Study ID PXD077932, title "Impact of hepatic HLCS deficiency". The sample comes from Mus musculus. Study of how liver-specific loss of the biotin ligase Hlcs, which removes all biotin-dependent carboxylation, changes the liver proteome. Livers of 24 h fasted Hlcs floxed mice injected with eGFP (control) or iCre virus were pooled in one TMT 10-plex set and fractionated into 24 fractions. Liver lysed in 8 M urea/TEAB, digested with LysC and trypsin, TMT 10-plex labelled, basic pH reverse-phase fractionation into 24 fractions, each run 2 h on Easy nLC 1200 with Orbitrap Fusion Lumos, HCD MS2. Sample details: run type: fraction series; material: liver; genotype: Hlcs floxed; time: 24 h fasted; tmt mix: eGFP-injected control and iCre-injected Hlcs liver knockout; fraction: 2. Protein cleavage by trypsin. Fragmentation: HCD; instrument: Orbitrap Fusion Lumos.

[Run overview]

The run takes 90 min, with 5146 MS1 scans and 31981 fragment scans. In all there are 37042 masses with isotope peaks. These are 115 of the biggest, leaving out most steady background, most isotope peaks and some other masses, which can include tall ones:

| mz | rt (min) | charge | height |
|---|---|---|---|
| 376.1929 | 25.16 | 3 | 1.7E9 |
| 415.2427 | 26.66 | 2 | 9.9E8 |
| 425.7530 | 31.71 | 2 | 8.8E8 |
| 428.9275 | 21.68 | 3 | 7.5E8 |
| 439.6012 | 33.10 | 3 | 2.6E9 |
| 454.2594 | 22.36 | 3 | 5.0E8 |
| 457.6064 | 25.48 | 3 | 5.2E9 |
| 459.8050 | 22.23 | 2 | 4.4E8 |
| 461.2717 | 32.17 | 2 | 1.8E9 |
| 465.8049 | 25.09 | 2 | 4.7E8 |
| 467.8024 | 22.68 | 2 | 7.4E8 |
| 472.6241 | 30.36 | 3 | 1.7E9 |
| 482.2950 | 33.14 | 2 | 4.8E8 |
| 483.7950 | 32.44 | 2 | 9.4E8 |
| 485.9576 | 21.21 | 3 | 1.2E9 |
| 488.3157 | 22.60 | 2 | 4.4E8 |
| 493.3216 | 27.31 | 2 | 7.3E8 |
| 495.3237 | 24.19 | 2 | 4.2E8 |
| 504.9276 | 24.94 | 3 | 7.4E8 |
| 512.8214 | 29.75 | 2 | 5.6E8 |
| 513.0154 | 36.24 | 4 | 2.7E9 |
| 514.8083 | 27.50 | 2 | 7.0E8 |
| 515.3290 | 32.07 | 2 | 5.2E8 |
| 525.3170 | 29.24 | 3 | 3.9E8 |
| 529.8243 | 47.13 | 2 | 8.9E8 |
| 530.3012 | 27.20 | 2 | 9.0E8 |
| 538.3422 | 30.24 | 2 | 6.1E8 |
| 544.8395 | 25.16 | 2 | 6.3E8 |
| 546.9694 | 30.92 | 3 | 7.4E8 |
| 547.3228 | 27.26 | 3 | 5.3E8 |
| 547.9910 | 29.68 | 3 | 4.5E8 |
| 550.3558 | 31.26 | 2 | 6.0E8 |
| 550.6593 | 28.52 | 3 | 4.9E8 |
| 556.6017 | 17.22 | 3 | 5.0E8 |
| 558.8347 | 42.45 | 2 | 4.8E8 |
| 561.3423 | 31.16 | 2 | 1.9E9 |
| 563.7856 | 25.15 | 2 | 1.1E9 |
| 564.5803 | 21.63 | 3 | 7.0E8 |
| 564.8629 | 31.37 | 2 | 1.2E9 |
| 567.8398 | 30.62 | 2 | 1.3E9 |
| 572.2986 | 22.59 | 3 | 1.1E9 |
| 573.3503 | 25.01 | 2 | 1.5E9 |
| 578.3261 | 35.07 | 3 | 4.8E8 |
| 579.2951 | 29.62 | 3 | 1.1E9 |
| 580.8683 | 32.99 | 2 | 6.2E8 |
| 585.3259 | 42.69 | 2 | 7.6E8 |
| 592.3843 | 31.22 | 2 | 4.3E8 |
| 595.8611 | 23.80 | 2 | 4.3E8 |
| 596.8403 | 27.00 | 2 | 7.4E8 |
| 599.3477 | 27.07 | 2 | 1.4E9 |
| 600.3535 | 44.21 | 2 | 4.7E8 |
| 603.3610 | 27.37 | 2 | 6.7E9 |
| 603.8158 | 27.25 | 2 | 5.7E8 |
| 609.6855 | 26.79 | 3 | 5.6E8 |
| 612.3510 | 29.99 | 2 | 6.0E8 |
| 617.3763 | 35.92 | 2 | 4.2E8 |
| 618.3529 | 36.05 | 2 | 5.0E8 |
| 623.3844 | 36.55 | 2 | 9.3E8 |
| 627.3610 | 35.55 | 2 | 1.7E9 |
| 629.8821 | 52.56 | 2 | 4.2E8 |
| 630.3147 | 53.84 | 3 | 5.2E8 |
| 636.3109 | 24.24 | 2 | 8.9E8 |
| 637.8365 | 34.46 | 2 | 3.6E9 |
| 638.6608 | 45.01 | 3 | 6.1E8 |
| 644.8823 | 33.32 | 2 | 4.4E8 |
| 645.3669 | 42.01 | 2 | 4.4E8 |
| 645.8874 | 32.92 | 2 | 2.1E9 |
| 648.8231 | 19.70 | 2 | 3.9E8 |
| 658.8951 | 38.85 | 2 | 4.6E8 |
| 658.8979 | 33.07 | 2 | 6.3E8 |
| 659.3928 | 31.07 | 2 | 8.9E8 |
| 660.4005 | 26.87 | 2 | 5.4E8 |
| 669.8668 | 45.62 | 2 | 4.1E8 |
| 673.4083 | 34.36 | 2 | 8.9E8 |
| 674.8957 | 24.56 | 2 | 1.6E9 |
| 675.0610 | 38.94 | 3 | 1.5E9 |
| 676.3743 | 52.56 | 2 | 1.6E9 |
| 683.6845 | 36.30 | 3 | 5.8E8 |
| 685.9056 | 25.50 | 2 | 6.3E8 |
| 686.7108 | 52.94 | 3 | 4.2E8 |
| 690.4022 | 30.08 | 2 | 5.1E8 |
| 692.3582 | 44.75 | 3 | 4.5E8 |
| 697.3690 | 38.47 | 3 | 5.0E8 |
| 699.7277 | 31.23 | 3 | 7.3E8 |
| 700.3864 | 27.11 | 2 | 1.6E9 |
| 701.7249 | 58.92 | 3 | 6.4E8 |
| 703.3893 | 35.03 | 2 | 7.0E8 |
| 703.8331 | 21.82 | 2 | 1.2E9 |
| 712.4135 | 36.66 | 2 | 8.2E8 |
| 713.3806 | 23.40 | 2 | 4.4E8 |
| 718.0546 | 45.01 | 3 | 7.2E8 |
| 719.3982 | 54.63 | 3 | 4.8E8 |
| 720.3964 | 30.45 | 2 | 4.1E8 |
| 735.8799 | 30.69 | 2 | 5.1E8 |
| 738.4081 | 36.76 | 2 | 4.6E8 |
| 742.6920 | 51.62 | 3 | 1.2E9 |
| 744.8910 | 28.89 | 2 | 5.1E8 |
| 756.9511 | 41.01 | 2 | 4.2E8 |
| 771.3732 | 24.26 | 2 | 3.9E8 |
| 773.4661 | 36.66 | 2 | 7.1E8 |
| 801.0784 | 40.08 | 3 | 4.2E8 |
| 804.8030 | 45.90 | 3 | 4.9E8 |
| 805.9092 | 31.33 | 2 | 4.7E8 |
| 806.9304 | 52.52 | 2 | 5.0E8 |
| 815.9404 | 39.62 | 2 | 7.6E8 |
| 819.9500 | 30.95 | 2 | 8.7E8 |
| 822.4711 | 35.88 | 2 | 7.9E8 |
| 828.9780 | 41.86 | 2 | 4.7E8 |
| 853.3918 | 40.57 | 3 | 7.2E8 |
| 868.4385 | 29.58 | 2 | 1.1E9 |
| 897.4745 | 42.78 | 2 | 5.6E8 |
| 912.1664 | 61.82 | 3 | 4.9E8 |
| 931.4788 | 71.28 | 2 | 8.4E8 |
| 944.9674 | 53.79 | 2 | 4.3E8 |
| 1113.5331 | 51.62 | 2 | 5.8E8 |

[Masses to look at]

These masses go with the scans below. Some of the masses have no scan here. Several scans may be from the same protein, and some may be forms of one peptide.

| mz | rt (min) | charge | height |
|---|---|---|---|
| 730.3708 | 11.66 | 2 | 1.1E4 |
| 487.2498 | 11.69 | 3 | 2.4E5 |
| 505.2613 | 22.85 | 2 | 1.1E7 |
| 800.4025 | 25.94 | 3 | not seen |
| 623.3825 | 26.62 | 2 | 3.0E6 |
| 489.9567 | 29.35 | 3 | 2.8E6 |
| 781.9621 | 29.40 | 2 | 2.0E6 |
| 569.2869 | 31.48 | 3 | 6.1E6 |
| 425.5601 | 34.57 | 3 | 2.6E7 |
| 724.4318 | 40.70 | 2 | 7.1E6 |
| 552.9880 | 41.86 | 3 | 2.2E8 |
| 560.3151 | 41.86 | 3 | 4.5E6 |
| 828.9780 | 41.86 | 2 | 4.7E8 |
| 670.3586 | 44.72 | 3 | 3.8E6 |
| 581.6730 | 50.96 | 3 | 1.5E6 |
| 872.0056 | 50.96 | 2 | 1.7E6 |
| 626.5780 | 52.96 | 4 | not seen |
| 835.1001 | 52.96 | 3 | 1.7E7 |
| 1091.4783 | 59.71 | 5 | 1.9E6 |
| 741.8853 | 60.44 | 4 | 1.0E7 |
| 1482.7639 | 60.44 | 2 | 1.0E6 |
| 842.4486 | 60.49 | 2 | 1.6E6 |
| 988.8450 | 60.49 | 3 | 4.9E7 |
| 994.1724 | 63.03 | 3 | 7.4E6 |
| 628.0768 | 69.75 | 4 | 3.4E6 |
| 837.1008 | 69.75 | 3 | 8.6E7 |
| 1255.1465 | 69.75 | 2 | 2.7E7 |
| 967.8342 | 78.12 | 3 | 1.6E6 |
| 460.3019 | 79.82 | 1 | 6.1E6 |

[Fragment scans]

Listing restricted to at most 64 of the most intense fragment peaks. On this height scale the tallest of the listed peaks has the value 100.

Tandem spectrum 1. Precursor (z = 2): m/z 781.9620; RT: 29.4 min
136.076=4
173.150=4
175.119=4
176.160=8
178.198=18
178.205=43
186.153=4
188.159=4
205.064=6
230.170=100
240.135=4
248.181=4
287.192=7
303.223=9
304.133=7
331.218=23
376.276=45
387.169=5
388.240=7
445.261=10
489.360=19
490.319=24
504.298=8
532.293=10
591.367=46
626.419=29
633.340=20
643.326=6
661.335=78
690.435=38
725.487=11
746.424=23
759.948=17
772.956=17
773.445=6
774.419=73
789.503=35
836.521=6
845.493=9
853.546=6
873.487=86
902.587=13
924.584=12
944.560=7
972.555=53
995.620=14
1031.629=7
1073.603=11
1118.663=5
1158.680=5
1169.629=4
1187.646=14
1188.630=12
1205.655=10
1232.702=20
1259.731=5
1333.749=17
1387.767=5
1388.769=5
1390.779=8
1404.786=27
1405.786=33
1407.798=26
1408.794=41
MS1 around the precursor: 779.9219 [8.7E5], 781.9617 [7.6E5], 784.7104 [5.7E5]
Peaks accounted for:
y1 +K[TMT6plex]: 376.276
y2 +N: 490.319
y3 +T: 591.367
y4 +V: 690.435
y5 +V: 789.503
y6 +I: 902.587
y7 +E: 1031.629
y8 +S: 1118.663
y10 +GG: 1232.702
b1 +[TMT6plex]-T: 331.218
b2 +G: 388.240
b3 +G: 445.261
b4 +S: 532.293
b5 +E: 661.335
b6 +I: 774.419
b7 +V: 873.487
b8 +V: 972.555
b9 +T: 1073.603
b10 +N: 1187.646
b5-H2O: 643.326
b10-H2O: 1169.629
a1: 303.223
a4: 504.298
a5: 633.340
a6: 746.424
a7: 845.493
a8: 944.560
parent-H2O++: 772.956
parent-NH3++: 773.445
tag ion: 230.170
Candidates:
  [TMT6plex]-TGGSEIVVTNK[TMT6plex] (99%)

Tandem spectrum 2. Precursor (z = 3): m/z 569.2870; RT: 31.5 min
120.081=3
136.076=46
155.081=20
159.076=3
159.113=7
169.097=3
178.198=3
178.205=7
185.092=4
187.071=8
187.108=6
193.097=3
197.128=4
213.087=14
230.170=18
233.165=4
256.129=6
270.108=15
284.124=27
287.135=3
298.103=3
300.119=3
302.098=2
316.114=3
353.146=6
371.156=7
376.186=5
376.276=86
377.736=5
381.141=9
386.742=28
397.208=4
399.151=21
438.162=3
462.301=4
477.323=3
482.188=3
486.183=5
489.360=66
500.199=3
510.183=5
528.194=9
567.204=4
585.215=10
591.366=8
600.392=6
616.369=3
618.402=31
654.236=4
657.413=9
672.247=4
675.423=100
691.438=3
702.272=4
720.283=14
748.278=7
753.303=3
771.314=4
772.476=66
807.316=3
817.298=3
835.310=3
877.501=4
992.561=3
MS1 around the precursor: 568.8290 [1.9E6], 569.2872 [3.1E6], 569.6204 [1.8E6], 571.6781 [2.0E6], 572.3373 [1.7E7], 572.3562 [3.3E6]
Peaks accounted for:
y1 +K[TMT6plex]: 376.276
y2 +L: 489.360
y3 +E: 618.402
y4 +G: 675.423
y5 +P: 772.476
y5++: 386.742
y7 +GY: 992.561
b2 +VS: 187.108
b8: 771.314
y3-H2O: 600.392
y4-H2O: 657.413
y5-H2O++: 377.736
b2-H2O: 169.097
b8-H2O: 753.303
a2: 159.113
internal PG: 155.081
internal GE-CO: 159.076
internal SP: 185.092
internal GE: 187.071
internal PD: 213.087
internal PDG: 270.108
internal PGE: 284.124
internal GEE-H2O: 298.103
internal SPD: 300.119
internal DGE: 302.098
internal GEE: 316.114
internal PGEL: 397.208
internal PDGE: 399.151
internal PDGEE: 528.194
internal PDGEEG: 585.215
immonium Y: 136.076
tag ion: 230.170
Candidates:
  VSPDGEEGYPGELK[TMT6plex] (99%)

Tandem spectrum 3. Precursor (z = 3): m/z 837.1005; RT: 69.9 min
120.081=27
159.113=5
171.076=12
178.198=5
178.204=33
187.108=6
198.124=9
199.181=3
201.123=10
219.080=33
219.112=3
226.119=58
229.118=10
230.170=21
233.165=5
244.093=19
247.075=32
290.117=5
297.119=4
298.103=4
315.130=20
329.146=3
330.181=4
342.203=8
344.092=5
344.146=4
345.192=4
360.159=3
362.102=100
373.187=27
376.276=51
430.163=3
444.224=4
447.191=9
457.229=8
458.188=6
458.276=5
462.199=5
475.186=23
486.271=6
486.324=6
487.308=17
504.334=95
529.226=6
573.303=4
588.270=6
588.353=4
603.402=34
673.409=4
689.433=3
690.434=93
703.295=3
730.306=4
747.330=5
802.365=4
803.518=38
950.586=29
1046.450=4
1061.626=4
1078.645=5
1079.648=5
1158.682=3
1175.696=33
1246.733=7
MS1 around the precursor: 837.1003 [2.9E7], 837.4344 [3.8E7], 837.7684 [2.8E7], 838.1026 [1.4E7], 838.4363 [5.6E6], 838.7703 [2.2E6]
Peaks accounted for:
y1 +K[TMT6plex]: 376.276
y2 +Q: 504.334
y3 +V: 603.402
y4 +S: 690.434
y5 +L: 803.518
y6 +F: 950.586
y7 +Q: 1078.645
y8 +P: 1175.696
y8++: 588.353
y9 +A: 1246.733
b2 +DM: 247.075
b3 +D: 362.102
b4 +L: 475.186
b5 +I: 588.270
b6 +D: 703.295
b7 +V: 802.365
y2-H2O: 486.324
y2-NH3: 487.308
y4-NH3: 673.409
y7-NH3: 1061.626
b3-H2O: 344.092
a2: 219.080
a4: 447.191
internal SV-CO: 159.113
internal SV: 187.108
internal PQ-CO: 198.124
internal LS: 201.123
internal AF: 219.112
internal PQ: 226.119
internal DL: 229.118
internal NE: 244.093
internal NEA-H2O: 297.119
internal NEA: 315.130
internal DVN: 329.146
internal DLI: 342.203
internal MDL: 360.159
internal PQF: 373.187
internal FAPQ: 444.224
internal DLID: 457.229
internal DVNE: 458.188
internal NEAF: 462.199
internal PQFL: 486.271
internal PQFLS: 573.303
immonium F: 120.081
tag ion: 230.170
y7 M+1: 1079.648
Candidates:
  DMDLIDVNEAFAPQFLSVQK[TMT6plex] (99%)

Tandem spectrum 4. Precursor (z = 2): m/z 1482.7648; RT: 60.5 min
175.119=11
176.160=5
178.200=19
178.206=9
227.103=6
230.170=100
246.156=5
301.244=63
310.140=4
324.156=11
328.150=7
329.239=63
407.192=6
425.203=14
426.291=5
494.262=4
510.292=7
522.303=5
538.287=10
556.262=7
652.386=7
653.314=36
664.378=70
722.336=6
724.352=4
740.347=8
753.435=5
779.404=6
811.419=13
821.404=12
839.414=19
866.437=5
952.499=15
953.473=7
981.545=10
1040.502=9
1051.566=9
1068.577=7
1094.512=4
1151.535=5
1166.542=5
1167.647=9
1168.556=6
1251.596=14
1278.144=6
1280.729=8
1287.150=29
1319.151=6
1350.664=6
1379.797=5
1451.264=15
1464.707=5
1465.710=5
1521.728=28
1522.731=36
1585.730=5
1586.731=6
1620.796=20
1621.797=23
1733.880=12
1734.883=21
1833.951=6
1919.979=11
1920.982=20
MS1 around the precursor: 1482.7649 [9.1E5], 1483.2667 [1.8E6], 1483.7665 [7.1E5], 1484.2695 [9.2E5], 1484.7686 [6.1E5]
Peaks accounted for:
y1 +R: 175.119
y2 +A: 246.156
y4 +YL: 522.303
y6 +AA: 664.378
y7 +D: 779.404
y8 +S: 866.437
y9 +S: 953.473
y10 +S: 1040.502
y11 +Q: 1168.556
y15: 1585.730
b1 +[TMT6plex]-V: 329.239
b2 +P: 426.291
b4 +PE: 652.386
b5 +T: 753.435
b7 +ID: 981.545
b8 +S: 1068.577
b9 +V: 1167.647
b10 +I: 1280.729
b11 +V: 1379.797
y11-NH3: 1151.535
y12-CH4SO: 1251.596
y13-CH4SO: 1350.664
y14-CH4SO: 1464.707
y15-CH4SO: 1521.728
y16-CH4SO: 1620.796
y17-CH4SO: 1733.880
y19-CH4SO: 1919.979
a1: 301.244
internal PET-H2O: 310.140
internal PPE: 324.156
internal PET: 328.150
internal PPET: 425.203
internal PPETI: 538.287
internal PETID: 556.262
internal PPETID: 653.314
tag ion: 230.170
y14-CH4SO M+1: 1465.710
y15-CH4SO M+1: 1522.731
y15 M+1: 1586.731
y16-CH4SO M+1: 1621.797
y17-CH4SO M+1: 1734.883
y19-CH4SO M+1: 1920.982
Candidates:
  [TMT6plex]-VPPETIDSVIVGNVM[Oxidation]QSSSDAAYLAR (99%)

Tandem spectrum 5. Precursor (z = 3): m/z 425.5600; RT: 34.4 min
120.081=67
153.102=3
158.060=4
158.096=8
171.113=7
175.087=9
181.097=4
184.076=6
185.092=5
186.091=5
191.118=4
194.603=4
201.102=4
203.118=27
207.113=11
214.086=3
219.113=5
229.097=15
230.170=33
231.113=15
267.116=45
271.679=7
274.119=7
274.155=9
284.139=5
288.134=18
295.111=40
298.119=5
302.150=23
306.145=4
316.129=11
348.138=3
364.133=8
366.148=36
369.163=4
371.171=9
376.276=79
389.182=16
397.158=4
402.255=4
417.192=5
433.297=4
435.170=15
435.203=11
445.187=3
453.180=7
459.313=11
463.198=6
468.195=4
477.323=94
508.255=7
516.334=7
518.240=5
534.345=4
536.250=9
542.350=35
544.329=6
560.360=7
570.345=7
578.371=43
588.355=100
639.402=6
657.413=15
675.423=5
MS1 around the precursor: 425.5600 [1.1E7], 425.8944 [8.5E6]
Peaks accounted for: -
Candidates: unidentified

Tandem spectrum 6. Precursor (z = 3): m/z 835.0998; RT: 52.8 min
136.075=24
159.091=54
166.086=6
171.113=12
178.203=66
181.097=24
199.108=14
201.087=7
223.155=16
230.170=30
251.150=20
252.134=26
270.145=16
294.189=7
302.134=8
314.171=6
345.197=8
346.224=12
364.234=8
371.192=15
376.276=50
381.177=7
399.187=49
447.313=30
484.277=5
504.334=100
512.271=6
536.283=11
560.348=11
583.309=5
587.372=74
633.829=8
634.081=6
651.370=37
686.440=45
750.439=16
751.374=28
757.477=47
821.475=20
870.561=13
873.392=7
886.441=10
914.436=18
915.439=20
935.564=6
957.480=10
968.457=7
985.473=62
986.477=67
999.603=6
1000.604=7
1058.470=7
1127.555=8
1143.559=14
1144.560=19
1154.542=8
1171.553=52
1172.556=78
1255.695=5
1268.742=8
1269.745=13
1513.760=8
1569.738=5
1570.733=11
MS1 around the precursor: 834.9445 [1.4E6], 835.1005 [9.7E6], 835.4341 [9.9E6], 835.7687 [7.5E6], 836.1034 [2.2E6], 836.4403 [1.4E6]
Peaks accounted for:
y1 +K[TMT6plex]: 376.276
y2 +A: 447.313
y3 +G: 504.334
y4 +M[Oxidation]: 651.370
y5 +V: 750.439
y6 +A: 821.475
b2 +HL: 251.150
b3 +L: 364.234
b5 +GD: 536.283
b7 +TN: 751.374
b8 +Y: 914.436
b9 +A: 985.473
b10 +W: 1171.553
b14: 1569.738
y4-CH4SO: 587.372
y5-CH4SO: 686.440
y6-CH4SO: 757.477
y7-CH4SO: 870.561
y8-CH4SO: 999.603
y11-CH4SO: 1268.742
b3-H2O: 346.224
a2: 223.155
a8: 886.441
a9: 957.480
a10: 1143.559
internal LG: 171.113
internal PT-H2O: 181.097
internal PT: 199.108
internal AE: 201.087
internal PTA-H2O: 252.134
internal PTA: 270.145
internal TAE: 302.134
internal AEI: 314.171
internal PTAE: 399.187
internal PTAEI: 512.271
internal PTAEIA: 583.309
immonium Y: 136.075
immonium W: 159.091
tag ion: 230.170
b8 M+1: 915.439
b9 M+1: 986.477
y8-CH4SO M+1: 1000.604
a10 M+1: 1144.560
y11-CH4SO M+1: 1269.745
Candidates:
  HLLGDTNYAWPTAEIAVM[Oxidation]GAK[TMT6plex] (99%)

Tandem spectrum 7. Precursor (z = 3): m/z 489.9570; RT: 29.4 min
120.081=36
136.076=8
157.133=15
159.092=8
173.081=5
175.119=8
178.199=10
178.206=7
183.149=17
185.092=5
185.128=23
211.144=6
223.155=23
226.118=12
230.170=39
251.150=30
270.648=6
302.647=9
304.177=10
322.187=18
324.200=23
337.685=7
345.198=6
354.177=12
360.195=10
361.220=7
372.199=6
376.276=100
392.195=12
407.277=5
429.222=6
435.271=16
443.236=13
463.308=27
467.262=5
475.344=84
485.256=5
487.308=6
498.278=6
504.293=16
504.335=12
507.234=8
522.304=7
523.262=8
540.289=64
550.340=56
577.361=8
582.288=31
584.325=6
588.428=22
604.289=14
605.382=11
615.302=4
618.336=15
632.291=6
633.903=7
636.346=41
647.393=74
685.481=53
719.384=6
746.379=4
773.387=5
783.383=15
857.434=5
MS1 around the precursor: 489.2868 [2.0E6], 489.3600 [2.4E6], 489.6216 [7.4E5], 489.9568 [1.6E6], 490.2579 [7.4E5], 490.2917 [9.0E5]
Peaks accounted for:
y1 +K[TMT6plex]: 376.276
y2 +V: 475.344
y3 +L: 588.428
y4 +P: 685.481
b2 +HL: 251.150
b3 +A: 322.187
b4 +I: 435.271
b5 +S: 522.304
b6 +N: 636.346
b7 +M[Oxidation]: 783.383
b7++: 392.195
b3-H2O: 304.177
b5-H2O: 504.293
b6-H2O: 618.336
b7-CH4SO: 719.384
a2: 223.155
a4: 407.277
internal LA-CO: 157.133
internal PL-CO: 183.149
internal LA: 185.128
internal PL: 211.144
tag ion: 230.170
Candidates:
  HLAISNM[Oxidation]PLVK[TMT6plex] (99%)

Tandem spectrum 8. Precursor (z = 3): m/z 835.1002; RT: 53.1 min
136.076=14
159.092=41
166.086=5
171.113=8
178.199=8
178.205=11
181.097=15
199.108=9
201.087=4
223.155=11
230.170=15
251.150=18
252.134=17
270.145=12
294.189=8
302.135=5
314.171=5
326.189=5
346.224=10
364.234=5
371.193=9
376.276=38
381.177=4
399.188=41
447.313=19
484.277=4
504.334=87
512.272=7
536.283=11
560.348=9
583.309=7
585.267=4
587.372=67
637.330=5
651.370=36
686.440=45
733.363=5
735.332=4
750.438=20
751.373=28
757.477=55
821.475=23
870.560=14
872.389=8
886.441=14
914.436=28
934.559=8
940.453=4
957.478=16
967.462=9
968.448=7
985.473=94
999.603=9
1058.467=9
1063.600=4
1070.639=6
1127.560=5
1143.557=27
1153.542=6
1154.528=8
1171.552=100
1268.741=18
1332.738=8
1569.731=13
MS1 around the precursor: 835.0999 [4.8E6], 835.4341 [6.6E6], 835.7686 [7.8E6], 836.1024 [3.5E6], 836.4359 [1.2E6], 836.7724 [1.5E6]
Same precursor as scan 6 and at about the same time. Recurring here: that scan's b10, b14, y1, y2, y3, y4, y5 and y6.
Peaks accounted for:
y1 +K[TMT6plex]: 376.276
y2 +A: 447.313
y3 +G: 504.334
y4 +M[Oxidation]: 651.370
y4++: 326.189
y5 +V: 750.438
y6 +A: 821.475
y7 +I: 934.559
y8 +E: 1063.600
y11 +PTA: 1332.738
b2 +HL: 251.150
b3 +L: 364.234
b5 +GD: 536.283
b6 +T: 637.330
b7 +N: 751.373
b8 +Y: 914.436
b9 +A: 985.473
b10 +W: 1171.552
b14: 1569.731
y4-CH4SO: 587.372
y4-CH4SO++: 294.189
y5-CH4SO: 686.440
y6-CH4SO: 757.477
y7-CH4SO: 870.560
y8-CH4SO: 999.603
y9-CH4SO: 1070.639
y11-CH4SO: 1268.741
b3-H2O: 346.224
b7-H2O: 733.363
b9-H2O: 967.462
b9-NH3: 968.448
b10-H2O: 1153.542
b10-NH3: 1154.528
a2: 223.155
a8: 886.441
a9: 957.478
a10: 1143.557
internal LG: 171.113
internal PT-H2O: 181.097
internal PT: 199.108
internal AE: 201.087
internal PTA-H2O: 252.134
internal PTA: 270.145
internal TAE: 302.135
internal AEI: 314.171
internal PTAE: 399.188
internal PTAEI: 512.272
internal PTAEIA: 583.309
immonium Y: 136.076
immonium W: 159.092
tag ion: 230.170
Candidates:
  HLLGDTNYAWPTAEIAVM[Oxidation]GAK[TMT6plex] (99%)

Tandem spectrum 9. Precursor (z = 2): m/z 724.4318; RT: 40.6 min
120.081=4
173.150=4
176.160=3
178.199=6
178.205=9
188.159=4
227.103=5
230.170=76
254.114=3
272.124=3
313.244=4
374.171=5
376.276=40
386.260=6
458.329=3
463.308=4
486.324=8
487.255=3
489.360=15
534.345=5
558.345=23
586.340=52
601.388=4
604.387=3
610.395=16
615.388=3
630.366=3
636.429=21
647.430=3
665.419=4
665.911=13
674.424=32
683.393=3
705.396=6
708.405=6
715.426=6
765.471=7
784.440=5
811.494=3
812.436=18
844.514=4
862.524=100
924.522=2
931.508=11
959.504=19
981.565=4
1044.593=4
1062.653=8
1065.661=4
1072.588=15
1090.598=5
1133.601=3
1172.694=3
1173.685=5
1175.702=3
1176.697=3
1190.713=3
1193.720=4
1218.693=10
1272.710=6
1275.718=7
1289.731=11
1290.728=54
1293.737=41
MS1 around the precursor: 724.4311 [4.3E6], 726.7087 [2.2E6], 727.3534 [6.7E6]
Peaks accounted for: -
Candidates: no peptide assigned

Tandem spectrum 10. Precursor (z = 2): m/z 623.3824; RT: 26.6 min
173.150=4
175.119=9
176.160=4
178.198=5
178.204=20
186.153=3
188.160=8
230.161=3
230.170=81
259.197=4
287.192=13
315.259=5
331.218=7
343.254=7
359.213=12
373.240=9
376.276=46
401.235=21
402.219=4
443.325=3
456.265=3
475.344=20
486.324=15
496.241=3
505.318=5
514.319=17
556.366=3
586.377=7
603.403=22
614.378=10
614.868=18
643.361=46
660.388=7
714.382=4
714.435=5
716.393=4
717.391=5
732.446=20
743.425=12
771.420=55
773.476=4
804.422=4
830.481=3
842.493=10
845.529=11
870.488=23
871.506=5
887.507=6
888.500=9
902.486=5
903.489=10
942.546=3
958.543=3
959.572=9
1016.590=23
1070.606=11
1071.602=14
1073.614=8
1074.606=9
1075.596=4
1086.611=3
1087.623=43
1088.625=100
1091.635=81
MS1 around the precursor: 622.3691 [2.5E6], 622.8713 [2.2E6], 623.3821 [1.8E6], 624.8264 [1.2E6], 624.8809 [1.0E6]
Peaks accounted for:
y1 +K[TMT6plex]: 376.276
y2 +V: 475.344
y3 +Q: 603.403
y4 +E: 732.446
y5 +L: 845.529
y6 +N: 959.572
b1 +[TMT6plex]-G: 287.192
b2 +N: 401.235
b3 +L: 514.319
b4 +E: 643.361
b5 +Q: 771.420
b6 +V: 870.488
y3-NH3: 586.377
y4-H2O: 714.435
y6-NH3: 942.546
a1: 259.197
a2: 373.240
a3: 486.324
a5: 743.425
a6: 842.493
parent-H2O++: 614.378
parent-NH3++: 614.868
tag ion: 230.170
Candidates:
  [TMT6plex]-GNLEQVK[TMT6plex] (99%)

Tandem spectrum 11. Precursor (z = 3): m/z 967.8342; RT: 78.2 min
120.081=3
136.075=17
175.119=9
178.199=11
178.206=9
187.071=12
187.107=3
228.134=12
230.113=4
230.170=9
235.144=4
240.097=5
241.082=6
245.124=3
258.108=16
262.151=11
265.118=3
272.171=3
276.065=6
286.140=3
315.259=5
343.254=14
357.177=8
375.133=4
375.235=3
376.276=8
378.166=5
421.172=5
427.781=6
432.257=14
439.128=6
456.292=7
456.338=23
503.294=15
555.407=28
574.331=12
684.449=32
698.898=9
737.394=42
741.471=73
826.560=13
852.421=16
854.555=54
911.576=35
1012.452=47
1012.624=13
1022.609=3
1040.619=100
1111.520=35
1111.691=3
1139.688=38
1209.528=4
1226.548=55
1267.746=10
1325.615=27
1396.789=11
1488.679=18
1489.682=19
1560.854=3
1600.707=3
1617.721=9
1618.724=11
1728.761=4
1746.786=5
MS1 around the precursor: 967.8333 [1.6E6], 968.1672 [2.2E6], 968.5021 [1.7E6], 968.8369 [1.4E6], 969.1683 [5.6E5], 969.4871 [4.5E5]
Peaks accounted for: -
Candidates: no peptide assigned

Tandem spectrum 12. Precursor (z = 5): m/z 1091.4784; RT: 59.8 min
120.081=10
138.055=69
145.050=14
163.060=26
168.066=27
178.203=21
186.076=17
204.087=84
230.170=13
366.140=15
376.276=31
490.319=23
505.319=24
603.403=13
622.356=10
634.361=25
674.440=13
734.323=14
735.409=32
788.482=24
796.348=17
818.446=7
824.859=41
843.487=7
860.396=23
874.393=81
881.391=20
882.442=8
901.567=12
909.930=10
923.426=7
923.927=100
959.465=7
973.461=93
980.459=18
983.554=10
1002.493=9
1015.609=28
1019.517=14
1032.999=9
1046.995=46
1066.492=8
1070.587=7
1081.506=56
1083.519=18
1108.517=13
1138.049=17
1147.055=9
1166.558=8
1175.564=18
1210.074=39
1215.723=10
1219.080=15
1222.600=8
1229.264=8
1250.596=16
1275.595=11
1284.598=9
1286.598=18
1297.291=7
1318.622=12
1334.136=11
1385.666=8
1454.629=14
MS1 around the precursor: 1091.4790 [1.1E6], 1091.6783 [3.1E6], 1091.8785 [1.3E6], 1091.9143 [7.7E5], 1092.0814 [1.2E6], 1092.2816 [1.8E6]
Peaks accounted for: -
Candidates: none found

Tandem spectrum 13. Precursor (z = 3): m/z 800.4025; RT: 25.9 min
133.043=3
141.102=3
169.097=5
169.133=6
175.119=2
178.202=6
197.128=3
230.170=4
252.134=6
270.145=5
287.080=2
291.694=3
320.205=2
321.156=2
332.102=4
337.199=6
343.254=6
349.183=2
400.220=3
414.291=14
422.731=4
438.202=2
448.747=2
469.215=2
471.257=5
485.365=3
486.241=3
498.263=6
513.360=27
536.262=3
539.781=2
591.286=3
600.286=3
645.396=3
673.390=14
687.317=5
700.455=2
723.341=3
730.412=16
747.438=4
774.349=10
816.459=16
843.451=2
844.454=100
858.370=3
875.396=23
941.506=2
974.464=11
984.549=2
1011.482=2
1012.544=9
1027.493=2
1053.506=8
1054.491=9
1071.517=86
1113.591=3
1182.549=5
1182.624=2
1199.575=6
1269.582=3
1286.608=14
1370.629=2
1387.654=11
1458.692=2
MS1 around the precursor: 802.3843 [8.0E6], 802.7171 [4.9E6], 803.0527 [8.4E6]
Peaks accounted for:
y1 +R: 175.119
y3 +SS: 349.183
y4 +H: 486.241
y5 +N: 600.286
y6 +S: 687.317
y7 +S: 774.349
y8 +T: 875.396
y8++: 438.202
y9 +V: 974.464
y10 +P: 1071.517
y10++: 536.262
y11 +Q: 1199.575
y12 +S: 1286.608
y13 +T: 1387.654
y14 +A: 1458.692
b1 +[TMT6plex]-L: 343.254
b2 +A: 414.291
b3 +V: 513.360
b4 +C[Carbamidomethyl]: 673.390
b5 +G: 730.412
b6 +N: 844.454
b7 +P: 941.506
b8 +A: 1012.544
b9 +T: 1113.591
y4-NH3: 469.215
y8-NH3: 858.370
y10-H2O: 1053.506
y10-NH3: 1054.491
y11-NH3: 1182.549
y11-H2O++: 591.286
y12-NH3: 1269.582
y13-NH3: 1370.629
b10-H2O: 1182.624
a3: 485.365
a4: 645.396
a6: 816.459
a8: 984.549
internal PA-CO: 141.102
internal PA: 169.097
internal PV-CO: 169.133
internal PV: 197.128
internal PAT-H2O: 252.134
internal PAT: 270.145
internal C[Carbamidomethyl]GN: 332.102
immonium C(cam): 133.043
tag ion: 230.170
Candidates:
  [TMT6plex]-LAVC[Carbamidomethyl]GNPATSQPVTSSNHSSR (99%)

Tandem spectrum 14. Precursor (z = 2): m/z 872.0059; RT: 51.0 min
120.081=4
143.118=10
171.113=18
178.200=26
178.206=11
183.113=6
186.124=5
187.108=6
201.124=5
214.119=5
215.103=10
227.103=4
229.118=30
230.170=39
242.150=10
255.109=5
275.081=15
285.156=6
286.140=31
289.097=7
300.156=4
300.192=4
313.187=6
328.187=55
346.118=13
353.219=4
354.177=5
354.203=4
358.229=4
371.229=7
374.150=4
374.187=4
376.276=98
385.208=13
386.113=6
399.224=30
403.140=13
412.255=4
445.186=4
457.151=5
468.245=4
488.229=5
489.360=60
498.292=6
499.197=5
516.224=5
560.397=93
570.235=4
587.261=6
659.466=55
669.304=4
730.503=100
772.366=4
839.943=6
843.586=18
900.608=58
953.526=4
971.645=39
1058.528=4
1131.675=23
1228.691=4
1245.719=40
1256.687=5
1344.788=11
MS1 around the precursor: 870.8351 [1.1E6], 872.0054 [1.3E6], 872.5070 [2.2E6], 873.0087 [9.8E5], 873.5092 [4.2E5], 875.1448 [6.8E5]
Peaks accounted for:
y1 +K[TMT6plex]: 376.276
y2 +I: 489.360
y3 +A: 560.397
y4 +V: 659.466
y5 +A: 730.503
y6 +I: 843.586
y7 +G: 900.608
y8 +A: 971.645
y9 +C[Carbamidomethyl]: 1131.675
y10 +N: 1245.719
y11 +V: 1344.788
b2 +ID: 229.118
b3 +V: 328.187
b4 +A: 399.224
b5 +V: 498.292
b7 +NC[Carbamidomethyl]: 772.366
y10-NH3: 1228.691
a2: 201.124
a3: 300.192
a4: 371.229
internal VA-CO: 143.118
internal VA: 171.113
internal VN-CO: 186.124
internal DV-CO: 187.108
internal VN: 214.119
internal DV: 215.103
internal AGI: 242.150
internal NC[Carbamidomethyl]: 275.081
internal AVN: 285.156
internal DVA: 286.140
internal C[Carbamidomethyl]AG: 289.097
internal AGIA: 313.187
internal NC[Carbamidomethyl]A: 346.118
internal VNC[Carbamidomethyl]: 374.150
internal DVAV: 385.208
internal NC[Carbamidomethyl]AG: 403.140
internal AVNC[Carbamidomethyl]: 445.186
tag ion: 230.170
Candidates:
  IDVAVNC[Carbamidomethyl]AGIAVAIK[TMT6plex] (99%)

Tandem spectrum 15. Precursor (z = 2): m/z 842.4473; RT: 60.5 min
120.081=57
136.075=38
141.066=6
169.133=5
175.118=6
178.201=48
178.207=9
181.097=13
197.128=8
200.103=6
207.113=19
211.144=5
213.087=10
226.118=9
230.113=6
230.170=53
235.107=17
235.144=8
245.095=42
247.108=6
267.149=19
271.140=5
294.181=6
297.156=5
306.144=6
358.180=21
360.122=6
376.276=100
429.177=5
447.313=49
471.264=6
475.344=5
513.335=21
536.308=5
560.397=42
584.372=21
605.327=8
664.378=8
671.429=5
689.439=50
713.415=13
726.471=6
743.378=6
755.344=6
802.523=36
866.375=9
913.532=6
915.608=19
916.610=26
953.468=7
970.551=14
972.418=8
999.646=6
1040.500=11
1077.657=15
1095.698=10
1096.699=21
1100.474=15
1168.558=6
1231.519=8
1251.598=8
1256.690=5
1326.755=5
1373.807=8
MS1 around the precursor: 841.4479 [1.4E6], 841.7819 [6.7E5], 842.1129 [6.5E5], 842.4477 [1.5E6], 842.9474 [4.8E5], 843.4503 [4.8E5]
Peaks accounted for:
y1 +K[TMT6plex]: 376.276
y2 +A: 447.313
y3 +L: 560.397
y4 +E: 689.439
y5 +L: 802.523
y6 +L: 915.608
y4-H2O: 671.429
y8-CH4SO: 1095.698
a2: 267.149
internal PM[Oxidation]L: 358.180
internal DPM[Oxidation]: 360.122
internal PM[Oxidation]LL: 471.264
immonium F: 120.081
tag ion: 230.170
Candidates:
  FFDDPM[Oxidation]LLELAK[TMT6plex] (98%)

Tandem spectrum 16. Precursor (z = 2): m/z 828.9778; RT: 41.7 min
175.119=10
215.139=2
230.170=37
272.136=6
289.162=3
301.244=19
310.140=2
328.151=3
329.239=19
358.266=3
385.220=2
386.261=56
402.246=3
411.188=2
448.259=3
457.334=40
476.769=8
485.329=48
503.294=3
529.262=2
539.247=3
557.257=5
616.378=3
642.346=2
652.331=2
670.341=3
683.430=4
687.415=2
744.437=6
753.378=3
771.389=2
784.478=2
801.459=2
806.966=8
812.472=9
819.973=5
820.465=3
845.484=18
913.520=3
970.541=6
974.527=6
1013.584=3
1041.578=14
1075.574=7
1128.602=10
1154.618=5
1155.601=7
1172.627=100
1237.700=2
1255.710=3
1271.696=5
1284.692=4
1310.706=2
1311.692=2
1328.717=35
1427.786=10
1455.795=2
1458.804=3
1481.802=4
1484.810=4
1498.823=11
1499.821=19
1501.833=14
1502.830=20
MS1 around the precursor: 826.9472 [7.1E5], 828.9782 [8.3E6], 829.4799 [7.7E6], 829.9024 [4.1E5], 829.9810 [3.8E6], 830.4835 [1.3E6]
Peaks accounted for:
y1 +R: 175.119
y2 +N: 289.162
y3 +L: 402.246
y4 +T: 503.294
y5 +L: 616.378
y6 +A: 687.415
y7 +G: 744.437
y8 +T: 845.484
y9 +E: 974.527
y10 +T: 1075.574
y11 +P: 1172.627
y12 +V: 1271.696
y13 +G: 1328.717
b1 +[TMT6plex]-V: 329.239
b2 +G: 386.261
b3 +V: 485.329
b5 +PT: 683.430
b6 +E: 812.472
b7 +T: 913.520
b8 +G: 970.541
b9 +A: 1041.578
b11 +LT: 1255.710
y2-NH3: 272.136
y3-NH3: 385.220
y11-H2O: 1154.618
y11-NH3: 1155.601
y13-H2O: 1310.706
y13-NH3: 1311.692
b11-H2O: 1237.700
a1: 301.244
a2: 358.266
a3: 457.334
a6: 784.478
a9: 1013.584
parent-H2O++: 819.973
parent-NH3++: 820.465
internal LT: 215.139
internal PTE-H2O: 310.140
internal PTE: 328.151
internal PTETGA: 557.257
tag ion: 230.170
Candidates:
  [TMT6plex]-VGVPTETGALTLNR (99%)

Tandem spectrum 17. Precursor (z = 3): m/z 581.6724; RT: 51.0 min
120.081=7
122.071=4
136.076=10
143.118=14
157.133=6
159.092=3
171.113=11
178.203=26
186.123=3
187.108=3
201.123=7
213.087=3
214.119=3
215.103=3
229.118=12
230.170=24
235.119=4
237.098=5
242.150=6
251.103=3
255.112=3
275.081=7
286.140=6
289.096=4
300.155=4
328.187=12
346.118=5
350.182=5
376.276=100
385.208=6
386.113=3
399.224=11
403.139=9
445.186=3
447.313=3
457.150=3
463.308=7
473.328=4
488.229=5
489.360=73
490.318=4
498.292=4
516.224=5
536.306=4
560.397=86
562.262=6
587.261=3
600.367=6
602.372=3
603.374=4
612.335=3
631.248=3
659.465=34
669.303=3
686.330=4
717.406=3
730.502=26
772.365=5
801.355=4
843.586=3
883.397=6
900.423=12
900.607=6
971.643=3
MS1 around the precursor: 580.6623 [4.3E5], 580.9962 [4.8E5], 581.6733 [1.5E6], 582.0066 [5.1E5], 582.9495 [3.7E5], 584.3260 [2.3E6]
The same neutral mass as scan 14, at another charge and at about the same time. Shared peaks include scan 14's y1, y2, y3, y4, y5, y6, y7 and y8.
Peaks accounted for:
y1 +K[TMT6plex]: 376.276
y2 +I: 489.360
y3 +A: 560.397
y4 +V: 659.465
y5 +A: 730.502
y6 +I: 843.586
y7 +G: 900.607
y8 +A: 971.643
b2 +ID: 229.118
b3 +V: 328.187
b4 +A: 399.224
b5 +V: 498.292
b6 +N: 612.335
b7 +C[Carbamidomethyl]: 772.365
b9 +AG: 900.423
b9-NH3: 883.397
a2: 201.123
internal VA-CO: 143.118
internal VA: 171.113
internal VN-CO: 186.123
internal DV-CO: 187.108
internal VN: 214.119
internal DV: 215.103
internal AGI: 242.150
internal NC[Carbamidomethyl]: 275.081
internal DVA: 286.140
internal C[Carbamidomethyl]AG: 289.096
internal NC[Carbamidomethyl]A: 346.118
internal DVAV: 385.208
internal NC[Carbamidomethyl]AG: 403.139
internal AVNC[Carbamidomethyl]: 445.186
tag ion: 230.170
Candidates:
  IDVAVNC[Carbamidomethyl]AGIAVAIK[TMT6plex] (99%)

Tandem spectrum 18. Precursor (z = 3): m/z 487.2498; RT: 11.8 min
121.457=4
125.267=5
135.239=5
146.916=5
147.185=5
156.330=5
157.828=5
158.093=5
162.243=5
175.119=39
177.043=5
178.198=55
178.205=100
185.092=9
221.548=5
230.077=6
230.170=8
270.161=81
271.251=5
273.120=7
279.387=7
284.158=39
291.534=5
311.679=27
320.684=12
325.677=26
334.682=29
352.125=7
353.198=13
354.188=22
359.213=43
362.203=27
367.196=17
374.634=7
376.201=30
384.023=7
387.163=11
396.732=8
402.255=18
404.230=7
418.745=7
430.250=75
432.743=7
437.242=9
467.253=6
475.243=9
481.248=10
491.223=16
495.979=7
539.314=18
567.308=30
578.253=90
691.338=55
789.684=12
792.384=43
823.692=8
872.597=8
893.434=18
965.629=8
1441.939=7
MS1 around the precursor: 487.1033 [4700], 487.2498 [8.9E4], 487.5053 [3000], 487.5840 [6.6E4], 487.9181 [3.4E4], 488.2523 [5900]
Peaks accounted for:
y1 +R: 175.119
y4 +SND: 491.223
y5 +S: 578.253
y6 +I: 691.338
y7 +T: 792.384
y8 +T: 893.434
b1 +[TMT6plex]-E: 359.213
b2 +A: 430.250
b3 +H: 567.308
b3++: 284.158
b4++ +T: 334.682
y1-NH3: 158.093
y2-NH3: 273.120
y3-NH3: 387.163
b4-H2O++: 325.677
b5-H2O++: 376.201
b6-H2O++: 432.743
a2: 402.255
a3: 539.314
parent-H2O+++: 481.248
internal ND: 230.077
tag ion: 230.170
Candidates:
  [TMT6plex]-EAHTTISSNDR (99%)

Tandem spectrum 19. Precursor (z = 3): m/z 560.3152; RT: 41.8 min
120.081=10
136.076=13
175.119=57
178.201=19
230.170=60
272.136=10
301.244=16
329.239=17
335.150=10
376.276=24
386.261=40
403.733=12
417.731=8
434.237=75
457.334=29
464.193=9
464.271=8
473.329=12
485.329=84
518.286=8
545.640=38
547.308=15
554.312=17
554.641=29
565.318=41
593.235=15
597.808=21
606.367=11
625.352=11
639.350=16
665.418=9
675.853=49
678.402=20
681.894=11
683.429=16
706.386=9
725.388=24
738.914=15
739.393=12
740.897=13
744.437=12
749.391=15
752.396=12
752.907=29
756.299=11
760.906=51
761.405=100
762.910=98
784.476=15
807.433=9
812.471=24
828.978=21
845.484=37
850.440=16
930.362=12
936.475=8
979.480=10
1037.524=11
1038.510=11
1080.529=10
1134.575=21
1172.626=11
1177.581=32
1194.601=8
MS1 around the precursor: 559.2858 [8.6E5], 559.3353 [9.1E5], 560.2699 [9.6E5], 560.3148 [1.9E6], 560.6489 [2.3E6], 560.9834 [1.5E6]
Compared with scan 16, this peptide measures about 21.98 Da heavier. Recurring here: that scan's b1, b2, b3, b5, y1, y7 and y8. Moved by the same mass: that scan's y11 to 1194.601.
Peaks accounted for:
y1 +R: 175.119
y7: 744.437
y8 +T: 845.484
y11 +PTE[Cation:Na]: 1194.601
y11++: 597.808
y13++ +GV: 675.853
b1 +[TMT6plex]-V: 329.239
b2 +G: 386.261
b3 +V: 485.329
b5 +PT: 683.429
y2-NH3: 272.136
y9-NH3: 979.480
y10-NH3: 1080.529
y11-NH3: 1177.581
b5-H2O: 665.418
a1: 301.244
a3: 457.334
parent-H2O+++: 554.312
parent-NH3+++: 554.641
tag ion: 230.170
Candidates:
  [TMT6plex]-VGVPTETGALTLNR and a sodium ion in place of a proton (+21.982 Da), position not fixed by the fragments (90%)

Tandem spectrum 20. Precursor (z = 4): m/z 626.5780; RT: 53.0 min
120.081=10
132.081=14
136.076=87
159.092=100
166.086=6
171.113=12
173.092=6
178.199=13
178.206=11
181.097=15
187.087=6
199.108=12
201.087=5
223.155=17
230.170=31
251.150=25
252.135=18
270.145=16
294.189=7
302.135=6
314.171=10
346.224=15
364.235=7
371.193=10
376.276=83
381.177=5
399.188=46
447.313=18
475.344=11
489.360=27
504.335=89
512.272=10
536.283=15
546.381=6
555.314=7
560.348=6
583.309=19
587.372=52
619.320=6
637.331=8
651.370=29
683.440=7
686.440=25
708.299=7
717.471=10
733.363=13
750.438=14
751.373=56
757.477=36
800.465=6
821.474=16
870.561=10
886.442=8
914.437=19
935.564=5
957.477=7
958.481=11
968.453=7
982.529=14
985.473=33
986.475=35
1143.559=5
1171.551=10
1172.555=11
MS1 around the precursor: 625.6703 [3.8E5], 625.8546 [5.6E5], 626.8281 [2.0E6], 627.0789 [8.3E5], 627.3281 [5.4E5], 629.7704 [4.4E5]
Same neutral mass as scan 8, at another charge and at about the same time. Recurring here: scan 8's b9, b10, y1, y2, y3, y4, y5 and y6.
Peaks accounted for:
y1 +K[TMT6plex]: 376.276
y2 +A: 447.313
y3 +G: 504.335
y4 +M[Oxidation]: 651.370
y5 +V: 750.438
y6 +A: 821.474
b2 +HL: 251.150
b3 +L: 364.235
b5 +GD: 536.283
b6 +T: 637.331
b7 +N: 751.373
b8 +Y: 914.437
b9 +A: 985.473
b10 +W: 1171.551
y4-CH4SO: 587.372
y5-CH4SO: 686.440
y6-CH4SO: 757.477
y7-CH4SO: 870.561
b3-H2O: 346.224
b6-H2O: 619.320
b7-H2O: 733.363
b9-NH3: 968.453
a2: 223.155
a8: 886.442
a9: 957.477
a10: 1143.559
internal LG: 171.113
internal TA: 173.092
internal PT-H2O: 181.097
internal PT: 199.108
internal AE: 201.087
internal PTA-H2O: 252.135
internal PTA: 270.145
internal TAE: 302.135
internal AEI: 314.171
internal PTAE: 399.188
internal PTAEI: 512.272
internal PTAEIA: 583.309
immonium Y: 136.076
immonium W: 159.092
tag ion: 230.170
b9 M+1: 986.475
b10 M+1: 1172.555
Candidates:
  HLLGDTNYAWPTAEIAVM[Oxidation]GAK[TMT6plex] (99%)

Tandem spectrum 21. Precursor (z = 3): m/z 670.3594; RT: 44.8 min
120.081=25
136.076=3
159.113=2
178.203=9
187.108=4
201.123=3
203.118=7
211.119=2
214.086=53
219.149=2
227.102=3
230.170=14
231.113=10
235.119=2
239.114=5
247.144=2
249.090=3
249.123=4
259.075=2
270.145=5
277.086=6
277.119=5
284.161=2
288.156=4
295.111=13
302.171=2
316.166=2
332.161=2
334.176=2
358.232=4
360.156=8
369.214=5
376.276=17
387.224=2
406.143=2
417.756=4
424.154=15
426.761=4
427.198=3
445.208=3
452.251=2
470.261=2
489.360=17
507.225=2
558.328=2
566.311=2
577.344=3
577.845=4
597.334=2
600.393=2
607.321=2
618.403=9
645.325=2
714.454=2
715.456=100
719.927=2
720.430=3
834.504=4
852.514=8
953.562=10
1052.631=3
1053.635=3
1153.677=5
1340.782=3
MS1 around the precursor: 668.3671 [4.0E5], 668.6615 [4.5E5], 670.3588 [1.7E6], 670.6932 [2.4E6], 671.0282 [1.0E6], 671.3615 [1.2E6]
Peaks accounted for:
y1 +K[TMT6plex]: 376.276
y2 +L: 489.360
y3 +E: 618.403
y4 +P: 715.456
y4++: 358.232
y5 +H: 852.514
y5++: 426.761
y6 +T: 953.562
y7 +V: 1052.631
y8 +T: 1153.677
y8++: 577.344
y11++ +VSV: 719.927
b2 +FM[Oxidation]: 295.111
b3 +E: 424.154
y3-H2O: 600.393
y5-H2O: 834.504
y5-H2O++: 417.756
b2-CH4SO: 231.113
b3-CH4SO: 360.156
b3-H2O: 406.143
b4-CH4SO: 507.225
internal VS-CO: 159.113
internal VS: 187.108
internal VT: 201.123
internal TH-CO: 211.119
internal FV-CO: 219.149
internal PE: 227.102
internal HP: 235.119
internal TH: 239.114
internal FV: 247.144
internal M[Oxidation]E-CO: 249.090
internal EF-CO: 249.123
internal M[Oxidation]E-H2O: 259.075
internal SVT-H2O: 270.145
internal M[Oxidation]E: 277.086
internal EF: 277.119
internal TVT-H2O: 284.161
internal SVT: 288.156
internal TVT: 302.171
internal FVS-H2O: 316.166
internal FVS: 334.176
internal VSVT: 387.224
immonium F: 120.081
tag ion: 230.170
y8++ M+1: 577.845
y11++ M+1: 720.430
y7 M+1: 1053.635
Candidates:
  FM[Oxidation]EFVSVTVTHPELK[TMT6plex] (99%)

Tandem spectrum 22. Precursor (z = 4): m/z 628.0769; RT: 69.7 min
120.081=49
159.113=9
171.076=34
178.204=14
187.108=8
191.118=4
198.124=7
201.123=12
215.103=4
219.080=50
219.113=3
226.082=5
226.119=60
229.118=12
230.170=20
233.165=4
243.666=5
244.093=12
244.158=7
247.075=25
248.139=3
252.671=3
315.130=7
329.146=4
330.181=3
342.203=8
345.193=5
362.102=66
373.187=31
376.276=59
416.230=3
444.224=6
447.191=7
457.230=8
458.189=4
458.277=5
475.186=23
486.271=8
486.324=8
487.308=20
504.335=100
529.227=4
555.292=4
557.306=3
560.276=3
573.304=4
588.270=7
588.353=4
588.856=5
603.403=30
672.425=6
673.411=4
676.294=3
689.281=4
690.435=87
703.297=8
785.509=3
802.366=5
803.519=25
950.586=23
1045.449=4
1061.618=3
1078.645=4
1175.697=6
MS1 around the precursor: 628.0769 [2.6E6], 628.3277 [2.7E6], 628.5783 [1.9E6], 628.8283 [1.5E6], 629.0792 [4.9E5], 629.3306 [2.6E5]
Same neutral mass as scan 3, in a different charge state and at about the same time. Recurring here: scan 3's y2, y3, y4, y5, y6, y7, y8 and y8++.
Peaks accounted for:
y1 +K[TMT6plex]: 376.276
y2 +Q: 504.335
y2++: 252.671
y3 +V: 603.403
y4 +S: 690.435
y5 +L: 803.519
y6 +F: 950.586
y7 +Q: 1078.645
y8 +P: 1175.697
y8++: 588.353
b2 +DM: 247.075
b3 +D: 362.102
b4 +L: 475.186
b5 +I: 588.270
b6 +D: 703.297
b7 +V: 802.366
b9 +NE: 1045.449
y2-H2O: 486.324
y2-NH3: 487.308
y2-NH3++: 244.158
y4-H2O: 672.425
y4-NH3: 673.411
y5-H2O: 785.509
y7-NH3: 1061.618
a2: 219.080
a4: 447.191
a5: 560.276
internal SV-CO: 159.113
internal SV: 187.108
internal AF-CO: 191.118
internal PQ-CO: 198.124
internal LS: 201.123
internal DV: 215.103
internal AF: 219.113
internal NE-H2O: 226.082
internal PQ: 226.119
internal DL: 229.118
internal NE: 244.093
internal NEA: 315.130
internal DVN: 329.146
internal DLI: 342.203
internal PQF: 373.187
internal FAPQ: 444.224
internal DLID: 457.230
internal DVNE: 458.189
internal PQFL: 486.271
internal PQFLS: 573.304
immonium F: 120.081
tag ion: 230.170
y8++ M+1: 588.856
Candidates:
  DMDLIDVNEAFAPQFLSVQK[TMT6plex] (99%)

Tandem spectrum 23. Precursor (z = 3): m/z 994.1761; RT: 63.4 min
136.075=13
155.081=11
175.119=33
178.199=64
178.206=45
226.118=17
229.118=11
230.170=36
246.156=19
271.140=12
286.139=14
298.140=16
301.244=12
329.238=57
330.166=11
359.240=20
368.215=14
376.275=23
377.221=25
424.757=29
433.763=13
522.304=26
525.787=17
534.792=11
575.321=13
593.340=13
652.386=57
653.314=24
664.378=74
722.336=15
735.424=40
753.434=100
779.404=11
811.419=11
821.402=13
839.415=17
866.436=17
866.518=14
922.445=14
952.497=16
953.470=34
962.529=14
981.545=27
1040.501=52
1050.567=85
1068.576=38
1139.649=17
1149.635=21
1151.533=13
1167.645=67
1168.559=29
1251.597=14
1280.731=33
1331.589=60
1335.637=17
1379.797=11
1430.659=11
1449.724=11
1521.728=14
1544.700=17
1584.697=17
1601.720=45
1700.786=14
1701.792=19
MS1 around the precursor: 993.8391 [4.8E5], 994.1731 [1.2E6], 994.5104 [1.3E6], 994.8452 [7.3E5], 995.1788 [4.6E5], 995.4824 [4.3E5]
Against scan 4, the neutral mass is about 15.99 Da heavier. Recurring here: that scan's y2, y4, y6, y7, y8, y9, y10 and y11. Moved by the same mass: scan 4's y15 to 1601.720.
Peaks accounted for:
y1 +R: 175.119
y2 +A: 246.156
y3 +L: 359.240
y4 +Y: 522.304
y5 +A: 593.340
y6 +A: 664.378
y7 +D: 779.404
y8 +S: 866.436
y9 +S: 953.470
y10 +S: 1040.501
y11 +Q: 1168.559
y12 +M[Dioxidation]: 1331.589
y13 +V: 1430.659
y14 +N: 1544.700
y15 +G: 1601.720
y16 +V: 1700.786
b1 +[TMT6plex]-V: 329.238
b4 +PPE: 652.386
b5 +T: 753.434
b6 +I: 866.518
b7 +D: 981.545
b8 +S: 1068.576
b9 +V: 1167.645
b10 +I: 1280.731
b11 +V: 1379.797
y11-NH3: 1151.533
y15-NH3: 1584.697
b5-H2O: 735.424
b8-H2O: 1050.567
b9-H2O: 1149.635
a1: 301.244
a9: 1139.649
internal ID: 229.118
internal VGN: 271.140
internal TID: 330.166
internal PPETID: 653.314
immonium Y: 136.075
tag ion: 230.170
y16 M+1: 1701.792
Candidates:
  [TMT6plex]-VPPETIDSVIVGNVM[Dioxidation]QSSSDAAYLAR (90%)

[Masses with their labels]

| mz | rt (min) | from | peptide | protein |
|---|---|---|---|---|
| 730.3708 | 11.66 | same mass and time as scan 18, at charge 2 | [TMT6plex]-EAHTTISSNDR | Erap1 |
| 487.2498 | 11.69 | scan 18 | [TMT6plex]-EAHTTISSNDR | Erap1 |
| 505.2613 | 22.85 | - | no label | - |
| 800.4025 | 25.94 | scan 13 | [TMT6plex]-LAVC[Carbamidomethyl]GNPATSQPVTSSNHSSR | Nedd4 |
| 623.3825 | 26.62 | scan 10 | [TMT6plex]-GNLEQVK[TMT6plex] | Phkb |
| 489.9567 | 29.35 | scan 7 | HLAISNM[Oxidation]PLVK[TMT6plex] | Erap1 |
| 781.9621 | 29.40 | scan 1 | [TMT6plex]-TGGSEIVVTNK[TMT6plex] | Nedd4 |
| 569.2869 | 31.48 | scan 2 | VSPDGEEGYPGELK[TMT6plex] | Galm |
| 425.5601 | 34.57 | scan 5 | no label | - |
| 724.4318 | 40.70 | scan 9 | no label | - |
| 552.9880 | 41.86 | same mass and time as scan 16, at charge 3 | [TMT6plex]-VGVPTETGALTLNR | Acaa2 |
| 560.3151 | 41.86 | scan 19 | [TMT6plex]-VGVPTETGALTLNR plus a sodium ion in place of a proton (+21.982 Da), site not determined | Acaa2 |
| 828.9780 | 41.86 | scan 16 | [TMT6plex]-VGVPTETGALTLNR | Acaa2 |
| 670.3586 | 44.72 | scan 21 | FM[Oxidation]EFVSVTVTHPELK[TMT6plex] | Erap1 |
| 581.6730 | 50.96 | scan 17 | IDVAVNC[Carbamidomethyl]AGIAVAIK[TMT6plex] | Hsd17b10 |
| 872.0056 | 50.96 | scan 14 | IDVAVNC[Carbamidomethyl]AGIAVAIK[TMT6plex] | Hsd17b10 |
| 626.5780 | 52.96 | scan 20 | HLLGDTNYAWPTAEIAVM[Oxidation]GAK[TMT6plex] | Pccb |
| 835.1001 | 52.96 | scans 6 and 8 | HLLGDTNYAWPTAEIAVM[Oxidation]GAK[TMT6plex] | Pccb |
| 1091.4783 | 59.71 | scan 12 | no label | - |
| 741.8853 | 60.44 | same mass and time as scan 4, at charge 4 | [TMT6plex]-VPPETIDSVIVGNVM[Oxidation]QSSSDAAYLAR | Acaa2 |
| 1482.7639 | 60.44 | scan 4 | [TMT6plex]-VPPETIDSVIVGNVM[Oxidation]QSSSDAAYLAR | Acaa2 |
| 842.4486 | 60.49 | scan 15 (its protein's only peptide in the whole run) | FFDDPM[Oxidation]LLELAK[TMT6plex] | Eftud2 (rests on one peptide) |
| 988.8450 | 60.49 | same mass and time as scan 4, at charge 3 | [TMT6plex]-VPPETIDSVIVGNVM[Oxidation]QSSSDAAYLAR | Acaa2 |
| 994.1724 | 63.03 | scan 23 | [TMT6plex]-VPPETIDSVIVGNVM[Dioxidation]QSSSDAAYLAR | Acaa2 |
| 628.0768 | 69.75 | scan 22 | DMDLIDVNEAFAPQFLSVQK[TMT6plex] | Acaa2 |
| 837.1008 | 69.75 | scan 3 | DMDLIDVNEAFAPQFLSVQK[TMT6plex] | Acaa2 |
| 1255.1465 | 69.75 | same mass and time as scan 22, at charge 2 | DMDLIDVNEAFAPQFLSVQK[TMT6plex] | Acaa2 |
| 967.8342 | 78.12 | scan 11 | no label | - |
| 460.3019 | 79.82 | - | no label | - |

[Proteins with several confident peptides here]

- Scans 1 and 13: 2 peptides of E3 ubiquitin-protein ligase NEDD4 (Nedd4, P46935). These scans cover residues 362-382 and 704-714 of its 887 residues.
- Scans 3, 4, 16, 19, 22 and 23: 3 peptides of 3-ketoacyl-CoA thiolase, mitochondrial (Acaa2, Q8BWT1). These scans cover residues 46-71, 77-90 and 313-332 of its 397 residues.
- Scans 7, 18 and 21: 3 peptides of Endoplasmic reticulum aminopeptidase 1 (Erap1, Q9EQH2). These scans cover residues 202-212, 370-384 and 615-625 of its 930 residues.